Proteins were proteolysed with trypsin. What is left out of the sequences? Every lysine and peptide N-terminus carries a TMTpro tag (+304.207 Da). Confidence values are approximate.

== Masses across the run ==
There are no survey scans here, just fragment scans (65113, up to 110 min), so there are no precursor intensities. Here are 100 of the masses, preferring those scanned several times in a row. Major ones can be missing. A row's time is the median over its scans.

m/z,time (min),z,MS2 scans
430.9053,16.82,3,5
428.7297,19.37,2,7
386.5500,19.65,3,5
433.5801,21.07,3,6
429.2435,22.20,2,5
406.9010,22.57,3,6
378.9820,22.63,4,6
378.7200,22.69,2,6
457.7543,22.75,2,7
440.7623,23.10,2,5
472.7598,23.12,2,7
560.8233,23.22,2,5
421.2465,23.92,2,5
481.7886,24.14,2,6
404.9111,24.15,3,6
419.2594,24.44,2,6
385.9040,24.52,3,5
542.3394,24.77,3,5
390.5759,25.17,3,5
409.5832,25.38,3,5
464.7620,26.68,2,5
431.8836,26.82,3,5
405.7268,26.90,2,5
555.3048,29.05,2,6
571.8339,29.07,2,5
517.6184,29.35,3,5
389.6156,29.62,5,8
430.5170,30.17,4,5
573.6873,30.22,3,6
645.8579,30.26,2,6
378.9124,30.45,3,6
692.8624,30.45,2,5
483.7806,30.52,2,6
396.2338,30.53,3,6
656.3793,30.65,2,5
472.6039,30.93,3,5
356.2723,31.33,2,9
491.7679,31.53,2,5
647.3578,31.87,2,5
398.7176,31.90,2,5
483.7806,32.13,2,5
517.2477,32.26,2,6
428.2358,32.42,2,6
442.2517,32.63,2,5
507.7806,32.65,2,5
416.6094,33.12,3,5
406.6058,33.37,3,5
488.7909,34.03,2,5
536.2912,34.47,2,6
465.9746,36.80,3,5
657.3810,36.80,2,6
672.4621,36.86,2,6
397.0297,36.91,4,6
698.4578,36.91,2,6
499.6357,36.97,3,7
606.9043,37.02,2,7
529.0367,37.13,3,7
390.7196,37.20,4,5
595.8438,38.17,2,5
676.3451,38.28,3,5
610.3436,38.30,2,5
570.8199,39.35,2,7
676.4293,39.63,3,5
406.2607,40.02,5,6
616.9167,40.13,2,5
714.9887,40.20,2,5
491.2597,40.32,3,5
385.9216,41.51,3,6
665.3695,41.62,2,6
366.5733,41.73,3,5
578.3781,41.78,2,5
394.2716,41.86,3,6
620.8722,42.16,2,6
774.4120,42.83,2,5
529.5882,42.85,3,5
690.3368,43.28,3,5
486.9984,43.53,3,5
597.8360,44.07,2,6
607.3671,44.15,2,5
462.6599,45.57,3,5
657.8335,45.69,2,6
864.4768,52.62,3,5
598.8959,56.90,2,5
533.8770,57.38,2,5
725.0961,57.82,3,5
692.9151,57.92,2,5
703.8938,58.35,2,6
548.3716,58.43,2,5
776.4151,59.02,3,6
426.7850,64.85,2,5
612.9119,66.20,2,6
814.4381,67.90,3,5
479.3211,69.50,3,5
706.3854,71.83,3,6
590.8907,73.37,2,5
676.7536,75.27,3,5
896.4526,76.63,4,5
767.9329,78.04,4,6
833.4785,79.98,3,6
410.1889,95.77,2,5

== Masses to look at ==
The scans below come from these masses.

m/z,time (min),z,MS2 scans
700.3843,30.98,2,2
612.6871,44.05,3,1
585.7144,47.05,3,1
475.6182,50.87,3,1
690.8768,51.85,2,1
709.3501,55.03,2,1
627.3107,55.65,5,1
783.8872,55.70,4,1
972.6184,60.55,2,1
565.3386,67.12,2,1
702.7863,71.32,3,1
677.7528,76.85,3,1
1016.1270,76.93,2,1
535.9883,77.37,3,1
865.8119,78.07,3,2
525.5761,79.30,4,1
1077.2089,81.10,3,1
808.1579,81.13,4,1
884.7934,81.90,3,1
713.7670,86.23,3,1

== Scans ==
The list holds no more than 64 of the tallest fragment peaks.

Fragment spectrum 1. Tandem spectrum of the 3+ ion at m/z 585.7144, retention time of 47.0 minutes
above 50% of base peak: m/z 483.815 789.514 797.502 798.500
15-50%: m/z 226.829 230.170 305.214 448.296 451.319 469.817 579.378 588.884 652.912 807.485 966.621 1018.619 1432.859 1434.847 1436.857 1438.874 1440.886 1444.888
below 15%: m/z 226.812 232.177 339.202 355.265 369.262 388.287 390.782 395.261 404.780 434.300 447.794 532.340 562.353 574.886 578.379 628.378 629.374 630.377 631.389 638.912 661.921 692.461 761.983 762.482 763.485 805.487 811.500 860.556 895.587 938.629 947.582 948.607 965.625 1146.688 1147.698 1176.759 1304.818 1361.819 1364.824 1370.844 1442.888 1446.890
Matched peaks:
  305.214 tag ion
  339.202 int PLQ
  369.262 b1++
  395.261 y4++
  404.780 b2++
  448.296 b3++
  451.319 y1
  483.815 b4++
  532.340 b5++
  562.353 y2-NH3
  579.378 y2
  588.884 b6++
  652.912 b7++
  692.461 y3
  789.514 y4
  860.556 y5
  895.587 b3
  938.629 a4
  947.582 y6
  948.607 b4-H2O
  966.621 b4
  1018.619 y7
  1176.759 b6
  1304.818 b7
Best hit: KASAPLQK
Estimated probability: 0.99

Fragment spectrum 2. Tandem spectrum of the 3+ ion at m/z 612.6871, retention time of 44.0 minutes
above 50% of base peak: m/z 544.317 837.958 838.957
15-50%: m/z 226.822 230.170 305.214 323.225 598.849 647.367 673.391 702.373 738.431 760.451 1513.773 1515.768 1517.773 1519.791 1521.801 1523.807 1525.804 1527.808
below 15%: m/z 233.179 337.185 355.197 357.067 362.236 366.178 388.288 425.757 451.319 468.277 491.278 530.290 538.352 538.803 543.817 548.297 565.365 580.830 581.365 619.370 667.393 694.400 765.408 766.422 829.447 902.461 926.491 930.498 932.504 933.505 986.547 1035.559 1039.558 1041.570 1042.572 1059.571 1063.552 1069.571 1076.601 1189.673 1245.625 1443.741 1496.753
Matched peaks:
  305.214 tag ion
  362.236 b1
  425.757 y4++
  451.319 y1
  491.278 b2
  530.290 b3-H2O
  538.803 y6++
  548.297 b3
  565.365 y2
  619.370 a4
  647.367 b4
  673.391 y9++
  694.400 y3
  760.451 b5
  986.547 b7
  1059.571 y6-NH3
  1076.601 y6
Best hit: GEGVIPERENK
Estimated probability: 0.99

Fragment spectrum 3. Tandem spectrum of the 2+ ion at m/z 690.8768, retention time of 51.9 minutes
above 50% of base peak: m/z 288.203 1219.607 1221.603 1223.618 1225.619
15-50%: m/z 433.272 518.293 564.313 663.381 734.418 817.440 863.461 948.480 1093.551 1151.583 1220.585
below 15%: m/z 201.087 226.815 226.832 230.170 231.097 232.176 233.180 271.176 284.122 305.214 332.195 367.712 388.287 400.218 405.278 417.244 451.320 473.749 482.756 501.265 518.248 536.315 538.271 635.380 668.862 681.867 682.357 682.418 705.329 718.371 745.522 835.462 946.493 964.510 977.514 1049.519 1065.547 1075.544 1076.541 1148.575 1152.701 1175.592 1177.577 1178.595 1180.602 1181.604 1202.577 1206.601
Matched peaks:
  201.087 int AE
  231.097 int ET
  271.176 y2-NH3
  288.203 y2
  305.214 tag ion
  400.218 y3-NH3
  405.278 a1
  417.244 y3
  433.272 b1
  501.265 y4-NH3
  518.293 y4
  536.315 a2
  564.313 b2
  663.381 b3
  681.867 p-H2O++
  682.357 p-NH3++
  718.371 y6
  734.418 b4
  817.440 y7
  835.462 a5
  863.461 b5
  946.493 b6-H2O
  948.480 y8
  964.510 b6
  1075.544 b7-H2O
  1093.551 b7
Best hit: QMVAETELR
Estimated probability: 0.99

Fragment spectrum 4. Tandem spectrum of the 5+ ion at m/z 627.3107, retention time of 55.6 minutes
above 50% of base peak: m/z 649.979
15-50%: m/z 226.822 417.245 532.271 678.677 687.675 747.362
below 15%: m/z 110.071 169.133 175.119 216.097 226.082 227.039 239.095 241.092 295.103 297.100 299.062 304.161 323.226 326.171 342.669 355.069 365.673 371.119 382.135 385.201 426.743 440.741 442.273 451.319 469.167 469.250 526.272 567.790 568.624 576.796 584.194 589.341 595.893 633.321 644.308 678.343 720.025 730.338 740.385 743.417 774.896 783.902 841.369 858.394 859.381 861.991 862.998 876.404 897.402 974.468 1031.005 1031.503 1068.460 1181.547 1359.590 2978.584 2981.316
Matched peaks:
  110.071 imm(H)
  175.119 y1
  216.097 int NT
  304.161 y2
  326.171 int DLP
  365.673 y6-NH3++
  382.135 int HED
  417.245 y3
  440.741 b5++
  442.273 b1
  469.167 int DSHE
  469.250 b6++
  526.272 b7++
  532.271 y4
  567.790 b8-H2O++
  568.624 b13+++
  576.796 b8++
  589.341 b2
  633.321 y5
  649.979 b15+++
  687.675 b16+++
  720.025 b17+++
  730.338 y6-NH3
  740.385 b11++
  743.417 b4
  747.362 y6
  774.896 b12-H2O++
  783.902 b12++
  858.394 y7-H2O
  859.381 y7-NH3
  876.404 y7
  974.468 b15++
  1031.005 b16++
  1031.503 b16++ 13C
Best hit: HFPGHGNTIVDSHEDLPVENTDLER
Estimated probability: 0.99

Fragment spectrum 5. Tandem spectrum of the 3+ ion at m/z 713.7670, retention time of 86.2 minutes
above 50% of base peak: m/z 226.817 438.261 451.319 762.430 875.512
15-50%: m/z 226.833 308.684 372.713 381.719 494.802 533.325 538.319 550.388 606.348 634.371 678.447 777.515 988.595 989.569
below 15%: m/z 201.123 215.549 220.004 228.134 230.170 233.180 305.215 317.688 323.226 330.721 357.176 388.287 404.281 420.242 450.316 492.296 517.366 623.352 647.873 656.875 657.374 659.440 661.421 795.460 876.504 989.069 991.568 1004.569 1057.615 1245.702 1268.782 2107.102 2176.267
Matched peaks:
  201.123 int IS
  228.134 int VQ
  305.215 tag ion
  420.242 b1
  451.319 y1
  533.325 b2
  550.388 y2
  634.371 b3
  661.421 y3-NH3
  678.447 y3
  762.430 b4
  777.515 y4
  875.512 b5
  988.595 b6
  1057.615 b7-H2O
  1245.702 b9-H2O
Best hit: DITQLISTSVVQVK
Estimated probability: 0.99

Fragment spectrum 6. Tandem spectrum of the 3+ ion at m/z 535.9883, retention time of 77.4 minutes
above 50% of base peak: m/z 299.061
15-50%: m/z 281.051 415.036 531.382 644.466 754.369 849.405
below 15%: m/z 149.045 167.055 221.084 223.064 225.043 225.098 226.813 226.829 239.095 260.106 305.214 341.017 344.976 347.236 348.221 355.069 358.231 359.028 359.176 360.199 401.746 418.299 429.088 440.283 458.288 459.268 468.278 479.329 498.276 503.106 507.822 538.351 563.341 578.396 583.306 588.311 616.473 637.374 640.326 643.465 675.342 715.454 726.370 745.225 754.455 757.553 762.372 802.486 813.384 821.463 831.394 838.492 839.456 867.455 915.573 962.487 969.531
Matched peaks:
  305.214 tag ion
  360.199 y3
  418.299 b1
  459.268 y4
  531.382 b2
  588.311 y5
  616.473 a3
  644.466 b3
  675.342 y6
  757.553 b4
  762.372 y7
  831.394 y8-H2O
  849.405 y8
  962.487 y9
Best hit: LLLISSSEVGQR
Estimated probability: 0.99

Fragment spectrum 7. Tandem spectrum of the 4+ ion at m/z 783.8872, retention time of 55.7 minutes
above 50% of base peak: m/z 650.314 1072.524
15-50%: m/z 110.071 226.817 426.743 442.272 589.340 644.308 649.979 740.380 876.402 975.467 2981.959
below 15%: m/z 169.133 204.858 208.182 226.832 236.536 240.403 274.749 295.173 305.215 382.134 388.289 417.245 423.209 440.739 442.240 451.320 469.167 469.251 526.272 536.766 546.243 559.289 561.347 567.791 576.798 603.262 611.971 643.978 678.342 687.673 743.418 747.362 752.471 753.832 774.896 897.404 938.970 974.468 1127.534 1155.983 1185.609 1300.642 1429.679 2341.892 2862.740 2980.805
The same neutral mass as scan 4, in a different charge state and at about the same time. The peaks in common include scan 4's b8++, b11++, b15++, b15+++, b16+++, y3, y6 and y7.
Matched peaks:
  110.071 imm(H)
  295.173 b2++
  305.215 tag ion
  382.134 int HED
  417.245 y3
  440.739 b5++
  442.272 b1
  469.167 int DSHE
  469.251 b6++
  526.272 b7++
  536.766 y9++
  561.347 a2
  567.791 b8-H2O++
  576.798 b8++
  589.340 b2
  649.979 b15+++
  650.314 b15+++ 13C
  687.673 b16+++
  740.380 b11++
  743.418 b4
  747.362 y6
  774.896 b12-H2O++
  876.402 y7
  974.468 b15++
  975.467 y8
  1072.524 y9
  1185.609 y10
  1300.642 y11
  1429.679 y12
Best hit: HFPGHGNTIVDSHEDLPVENTDLER
Estimated probability: 0.99

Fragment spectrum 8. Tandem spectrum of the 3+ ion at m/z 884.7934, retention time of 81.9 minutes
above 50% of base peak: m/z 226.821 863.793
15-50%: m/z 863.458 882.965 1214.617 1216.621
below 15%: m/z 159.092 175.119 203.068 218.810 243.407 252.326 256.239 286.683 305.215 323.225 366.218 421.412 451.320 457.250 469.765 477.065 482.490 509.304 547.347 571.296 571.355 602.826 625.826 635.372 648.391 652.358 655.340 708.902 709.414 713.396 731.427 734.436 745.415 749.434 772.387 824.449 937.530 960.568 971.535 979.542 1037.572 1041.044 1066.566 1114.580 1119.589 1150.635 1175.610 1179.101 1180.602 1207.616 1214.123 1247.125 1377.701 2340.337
Matched peaks:
  159.092 imm(W)
  175.119 y1
  305.215 tag ion
  457.250 y4
  509.304 b2
  571.296 y5
  709.414 b4
  824.449 b5
  863.458 p-CH4SO+++
  863.793 p-CH4SO+++ 13C
  937.530 b6
Best hit: GFSIDLWAM[Oxidation]PVQRPYNPNAR
Estimated probability: 0.90

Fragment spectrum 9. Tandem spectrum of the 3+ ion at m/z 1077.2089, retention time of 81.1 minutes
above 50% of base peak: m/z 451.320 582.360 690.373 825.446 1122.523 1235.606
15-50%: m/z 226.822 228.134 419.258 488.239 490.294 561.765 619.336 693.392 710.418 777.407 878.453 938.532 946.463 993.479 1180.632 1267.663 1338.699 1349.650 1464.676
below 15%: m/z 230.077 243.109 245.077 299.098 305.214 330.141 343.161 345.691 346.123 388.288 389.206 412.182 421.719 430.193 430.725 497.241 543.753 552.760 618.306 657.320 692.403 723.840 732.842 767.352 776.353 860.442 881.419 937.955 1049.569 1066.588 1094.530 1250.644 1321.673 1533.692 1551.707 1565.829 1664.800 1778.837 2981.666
Matched peaks:
  228.134 int LN
  230.077 int ND
  243.109 int NQ
  245.077 int DE
  305.214 tag ion
  330.141 int SNQ
  343.161 int LND
  346.123 int TDE
  419.258 b1
  430.193 int LNDS
  451.320 y1
  490.294 b2
  582.360 y2
  619.336 b3
  690.373 b4
  692.403 y3-H2O
  693.392 y3-NH3
  710.418 y3
  777.407 b5
  825.446 y4
  860.442 b6-H2O
  878.453 b6
  938.532 y5
  993.479 b7
  1049.569 y6-NH3
  1066.588 y6
  1094.530 a8
  1122.523 b8
  1180.632 y7
  1235.606 b9
  1250.644 y8-NH3
  1267.663 y8
  1321.673 y9-NH3
  1338.699 y9
  1349.650 b10
  1464.676 b11
  1533.692 b12-H2O
  1551.707 b12
  1565.829 y11
  1664.800 b13
  1778.837 b14
Best hit: NAEASTDELNDSLNLASNQLDQMK
Estimated probability: 0.99

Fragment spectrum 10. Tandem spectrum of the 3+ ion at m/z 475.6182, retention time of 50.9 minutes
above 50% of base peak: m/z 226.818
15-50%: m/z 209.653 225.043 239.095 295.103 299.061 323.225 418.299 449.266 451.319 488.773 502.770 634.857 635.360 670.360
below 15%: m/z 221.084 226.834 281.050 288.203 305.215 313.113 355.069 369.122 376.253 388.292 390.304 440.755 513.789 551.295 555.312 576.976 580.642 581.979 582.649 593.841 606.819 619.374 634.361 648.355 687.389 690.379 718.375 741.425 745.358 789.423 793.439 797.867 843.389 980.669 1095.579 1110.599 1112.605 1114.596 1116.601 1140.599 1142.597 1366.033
Matched peaks: none made
Best hit: no reliable match

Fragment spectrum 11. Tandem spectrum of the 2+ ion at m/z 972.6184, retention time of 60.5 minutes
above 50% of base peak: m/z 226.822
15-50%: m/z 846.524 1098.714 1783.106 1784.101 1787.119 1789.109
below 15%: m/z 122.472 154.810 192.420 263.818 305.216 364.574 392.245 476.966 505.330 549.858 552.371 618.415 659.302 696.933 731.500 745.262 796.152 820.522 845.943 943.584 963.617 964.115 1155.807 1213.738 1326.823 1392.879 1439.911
Matched peaks:
  305.216 tag ion
  392.245 b1
  505.330 b2
  549.858 y4++
  552.371 y2
  618.415 b3
  696.933 b7++
  731.500 b4
  846.524 b5
  963.617 p-H2O++
  964.115 p-NH3++
  1098.714 y4
  1213.738 y5
  1326.823 y6
  1392.879 b7
  1439.911 y7
Best hit: SILIDKNTK
Estimated probability: 0.99

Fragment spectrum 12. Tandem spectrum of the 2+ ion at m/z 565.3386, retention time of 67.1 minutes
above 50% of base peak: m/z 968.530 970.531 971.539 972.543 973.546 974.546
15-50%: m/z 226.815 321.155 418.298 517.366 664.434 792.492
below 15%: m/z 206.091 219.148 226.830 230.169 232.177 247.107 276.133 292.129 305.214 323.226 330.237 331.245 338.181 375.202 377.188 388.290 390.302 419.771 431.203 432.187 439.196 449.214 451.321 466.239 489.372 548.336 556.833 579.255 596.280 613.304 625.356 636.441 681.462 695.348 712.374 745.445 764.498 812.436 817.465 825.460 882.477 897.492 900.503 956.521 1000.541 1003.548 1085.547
Matched peaks:
  276.133 int FAG
  292.129 int AGY
  305.214 tag ion
  321.155 y2-NH3
  338.181 y2
  375.202 int VFAG
  390.302 a1
  418.298 b1
  439.196 int FAGY
  449.214 y4-NH3
  466.239 y4
  489.372 a2
  517.366 b2
  596.280 y5-NH3
  613.304 y5
  636.441 a3
  664.434 b3
  695.348 y6-NH3
  712.374 y6
  764.498 a5
  792.492 b5
Best hit: IVFAGYR
Estimated probability: 0.95

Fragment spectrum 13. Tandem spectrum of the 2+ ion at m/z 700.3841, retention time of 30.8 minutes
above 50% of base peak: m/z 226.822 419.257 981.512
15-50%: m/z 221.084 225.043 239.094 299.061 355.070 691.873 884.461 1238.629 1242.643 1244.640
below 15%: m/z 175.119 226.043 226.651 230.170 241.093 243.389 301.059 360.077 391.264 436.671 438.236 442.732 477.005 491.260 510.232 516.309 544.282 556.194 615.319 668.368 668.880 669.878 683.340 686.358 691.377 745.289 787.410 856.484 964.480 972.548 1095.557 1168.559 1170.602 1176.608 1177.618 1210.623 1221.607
Matched peaks:
  175.119 y1
  391.264 a1
  419.257 b1
  438.236 int PPTAA
  442.732 y9++
  491.260 y10++
  516.309 b2
  544.282 y5
  615.319 y6
  686.358 y7
  691.377 p-H2O++
  691.873 p-NH3++
  787.410 y8
  856.484 b6
  884.461 y9
  964.480 y10-NH3
  981.512 y10
Best hit: NPPTAAPGNTR
Estimated probability: 0.99

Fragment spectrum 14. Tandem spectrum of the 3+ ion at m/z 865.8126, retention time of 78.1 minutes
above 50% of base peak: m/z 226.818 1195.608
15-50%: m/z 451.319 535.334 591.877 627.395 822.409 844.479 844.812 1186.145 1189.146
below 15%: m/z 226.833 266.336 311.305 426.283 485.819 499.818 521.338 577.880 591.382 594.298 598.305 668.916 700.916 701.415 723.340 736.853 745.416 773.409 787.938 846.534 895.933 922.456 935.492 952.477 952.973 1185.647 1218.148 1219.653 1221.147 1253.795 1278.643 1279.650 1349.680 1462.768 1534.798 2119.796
Matched peaks:
  426.283 b2++
  499.818 b3++
  535.334 b4++
  591.877 b5++
  594.298 y5
  598.305 y10++
  627.395 b6++
  700.916 b7++
  701.415 b7++ 13C
  723.340 y6
  822.409 y7
  844.479 p-CH4SO+++
  844.812 p-CH4SO+++ 13C
  935.492 y8
  1195.608 y10
  1253.795 b6
  1278.643 y11-CH4SO
  1279.650 y11-CH4SO 13C
  1349.680 y12-CH4SO
  1462.768 y13-CH4SO
Best hit: KNFALAM[Oxidation]PYLVEQGFSR
Estimated probability: 0.99

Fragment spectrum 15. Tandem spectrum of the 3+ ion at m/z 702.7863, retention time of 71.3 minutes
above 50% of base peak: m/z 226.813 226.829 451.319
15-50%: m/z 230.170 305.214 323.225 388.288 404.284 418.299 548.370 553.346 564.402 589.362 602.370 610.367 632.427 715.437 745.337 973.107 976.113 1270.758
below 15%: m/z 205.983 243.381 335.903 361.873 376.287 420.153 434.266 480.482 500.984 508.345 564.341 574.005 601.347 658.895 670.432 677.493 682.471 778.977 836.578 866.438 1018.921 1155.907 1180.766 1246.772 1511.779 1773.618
Matched peaks:
  305.214 tag ion
  376.287 a1
  404.284 b1
  451.319 y1
  553.346 b5++
  564.402 y2
  610.367 b6++
  658.895 b7++
  677.493 y3
  715.437 b8++
  836.578 b2
  1270.758 y9
Best hit: VKPGDNPLLLK
Estimated probability: 0.99

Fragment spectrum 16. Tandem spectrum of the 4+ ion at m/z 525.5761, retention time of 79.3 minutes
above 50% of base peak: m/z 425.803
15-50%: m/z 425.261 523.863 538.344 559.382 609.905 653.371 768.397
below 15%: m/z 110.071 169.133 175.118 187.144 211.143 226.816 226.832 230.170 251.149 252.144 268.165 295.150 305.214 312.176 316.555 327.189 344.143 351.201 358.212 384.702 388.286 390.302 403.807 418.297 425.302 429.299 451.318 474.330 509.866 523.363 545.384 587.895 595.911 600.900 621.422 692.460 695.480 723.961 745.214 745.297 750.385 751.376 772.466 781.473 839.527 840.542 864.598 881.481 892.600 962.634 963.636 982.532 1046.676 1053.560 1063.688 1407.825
Matched peaks:
  110.071 imm(H)
  175.118 y1
  251.149 int LH
  268.165 int PVA
  295.150 y2-NH3
  305.214 tag ion
  312.176 y2
  327.189 y5++
  344.143 int LDD
  384.702 y6++
  390.302 a1
  418.297 b1
  425.261 y3
  425.803 b2++
  474.330 b3++
  523.863 b4++
  538.344 y4
  559.382 b5++
  600.900 b6-H2O++
  609.905 b6++
  653.371 y5
  723.961 b8++
  750.385 y6-H2O
  751.376 y6-NH3
  768.397 y6
  772.466 b9-H2O++
  781.473 b9++
  881.481 y7
  982.532 y8
  1053.560 y9
Best hit: IKPVATLDDILHR
Estimated probability: 0.99

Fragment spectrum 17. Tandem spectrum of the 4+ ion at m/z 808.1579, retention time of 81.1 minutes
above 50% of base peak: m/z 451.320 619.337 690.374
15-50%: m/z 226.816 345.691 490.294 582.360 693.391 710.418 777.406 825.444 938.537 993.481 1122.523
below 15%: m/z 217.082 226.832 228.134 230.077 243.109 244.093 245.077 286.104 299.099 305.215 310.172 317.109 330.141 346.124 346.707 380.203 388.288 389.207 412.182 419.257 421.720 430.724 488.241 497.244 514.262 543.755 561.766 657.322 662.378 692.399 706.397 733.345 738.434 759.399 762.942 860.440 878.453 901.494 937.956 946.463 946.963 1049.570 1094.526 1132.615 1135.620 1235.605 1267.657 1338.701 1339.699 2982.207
Same neutral mass as scan 9, at another charge and at about the same time. The peaks in common include scan 9's b9, y1, y2, y3, y4, y5, y8 and y9.
Matched peaks:
  217.082 int TD
  228.134 int LN
  230.077 int ND
  243.109 int NQ
  244.093 int DQ
  245.077 int DE
  299.099 int NDS-H2O
  305.215 tag ion
  317.109 int NDS
  330.141 int SNQ
  346.124 int TDE
  419.257 b1
  451.320 y1
  490.294 b2
  582.360 y2
  619.337 b3
  662.378 a4
  690.374 b4
  693.391 y3-NH3
  710.418 y3
  759.399 b5-H2O
  777.406 b5
  825.444 y4
  860.440 b6-H2O
  878.453 b6
  938.537 y5
  993.481 b7
  1049.570 y6-NH3
  1094.526 a8
  1122.523 b8
  1235.605 b9
  1267.657 y8
  1338.701 y9
  1339.699 y9 13C
Best hit: NAEASTDELNDSLNLASNQLDQMK
Estimated probability: 0.99

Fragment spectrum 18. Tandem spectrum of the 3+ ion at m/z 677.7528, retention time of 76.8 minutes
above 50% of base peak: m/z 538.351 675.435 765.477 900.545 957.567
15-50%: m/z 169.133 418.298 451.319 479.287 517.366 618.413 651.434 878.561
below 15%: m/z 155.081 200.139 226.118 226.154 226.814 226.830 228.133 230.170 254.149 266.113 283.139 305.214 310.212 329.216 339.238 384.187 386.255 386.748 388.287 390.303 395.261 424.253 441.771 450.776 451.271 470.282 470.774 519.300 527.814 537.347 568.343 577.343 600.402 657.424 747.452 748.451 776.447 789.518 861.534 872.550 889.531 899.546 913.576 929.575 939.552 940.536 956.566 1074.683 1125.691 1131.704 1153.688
Matched peaks:
  155.081 int GP
  200.139 int LN-CO
  226.118 int PQ
  228.133 int LN
  254.149 int GPV
  283.139 int GPQ
  305.214 tag ion
  310.212 int PVL
  384.187 int TGPQ
  390.303 a1
  418.298 b1
  424.253 int PVLN
  451.319 y1
  517.366 b2
  538.351 y2
  600.402 b3-H2O
  618.413 b3
  651.434 y3
  657.424 b4-H2O
  675.435 b4
  748.451 y4-NH3
  765.477 y4
  861.534 y5-NH3
  872.550 a6
  878.561 y5
  900.545 b6
  929.575 a7
  939.552 b7-H2O
  940.536 b7-NH3
  957.567 b7
  1074.683 y7
  1125.691 a9
  1131.704 y8
  1153.688 b9
Best hit: IVTGPQGPVLNLSK
Estimated probability: 0.99

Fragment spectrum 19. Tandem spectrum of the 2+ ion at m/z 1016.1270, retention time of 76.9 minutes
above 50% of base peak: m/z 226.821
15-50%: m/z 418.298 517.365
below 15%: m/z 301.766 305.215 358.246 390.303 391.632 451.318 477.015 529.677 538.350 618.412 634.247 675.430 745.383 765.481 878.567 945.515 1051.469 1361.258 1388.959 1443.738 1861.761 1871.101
The same neutral mass as scan 18, in a different charge state and at about the same time. Recurring here: scan 18's b1, b2, b3, b4, y1, y2, y4 and y5.
Matched peaks:
  305.215 tag ion
  390.303 a1
  418.298 b1
  451.318 y1
  517.365 b2
  538.350 y2
  618.412 b3
  675.430 b4
  765.481 y4
  878.567 y5
Best hit: IVTGPQGPVLNLSK
Estimated probability: 0.99

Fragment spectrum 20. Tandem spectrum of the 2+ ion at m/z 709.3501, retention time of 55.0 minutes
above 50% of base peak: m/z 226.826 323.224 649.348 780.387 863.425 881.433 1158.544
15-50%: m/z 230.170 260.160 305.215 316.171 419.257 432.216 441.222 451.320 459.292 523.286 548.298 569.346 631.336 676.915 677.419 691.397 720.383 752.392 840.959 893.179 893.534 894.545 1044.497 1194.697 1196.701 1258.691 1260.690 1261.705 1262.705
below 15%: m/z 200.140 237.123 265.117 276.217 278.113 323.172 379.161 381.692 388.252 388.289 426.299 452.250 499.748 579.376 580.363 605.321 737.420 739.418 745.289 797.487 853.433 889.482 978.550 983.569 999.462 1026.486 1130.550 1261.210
Matched peaks:
  260.160 y2
  305.215 tag ion
  379.161 int TYN
  419.257 b1
  548.298 b2
  631.336 b3-H2O
  649.348 b3
  752.392 a4
  780.387 b4
  853.433 a5
  863.425 b5-H2O
  881.433 b5
  1026.486 b6-H2O
  1044.497 b6
  1130.550 a7
  1158.544 b7
Best hit: NETMTYNIQ
Estimated probability: 0.99

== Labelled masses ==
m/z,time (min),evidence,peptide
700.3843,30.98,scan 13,NPPTAAPGNTR
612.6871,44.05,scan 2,GEGVIPERENK
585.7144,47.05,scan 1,KASAPLQK
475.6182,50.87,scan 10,no label
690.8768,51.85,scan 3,QMVAETELR
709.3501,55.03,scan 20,NETMTYNIQ
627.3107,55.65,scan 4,HFPGHGNTIVDSHEDLPVENTDLER
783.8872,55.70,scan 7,HFPGHGNTIVDSHEDLPVENTDLER
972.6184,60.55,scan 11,SILIDKNTK
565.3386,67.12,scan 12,IVFAGYR
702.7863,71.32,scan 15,VKPGDNPLLLK
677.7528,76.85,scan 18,IVTGPQGPVLNLSK
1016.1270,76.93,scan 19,IVTGPQGPVLNLSK
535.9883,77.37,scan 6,LLLISSSEVGQR
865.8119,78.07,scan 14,KNFALAM[Oxidation]PYLVEQGFSR
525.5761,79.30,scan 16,IKPVATLDDILHR
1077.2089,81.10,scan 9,NAEASTDELNDSLNLASNQLDQMK
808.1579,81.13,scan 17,NAEASTDELNDSLNLASNQLDQMK
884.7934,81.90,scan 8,GFSIDLWAM[Oxidation]PVQRPYNPNAR
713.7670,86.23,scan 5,DITQLISTSVVQVK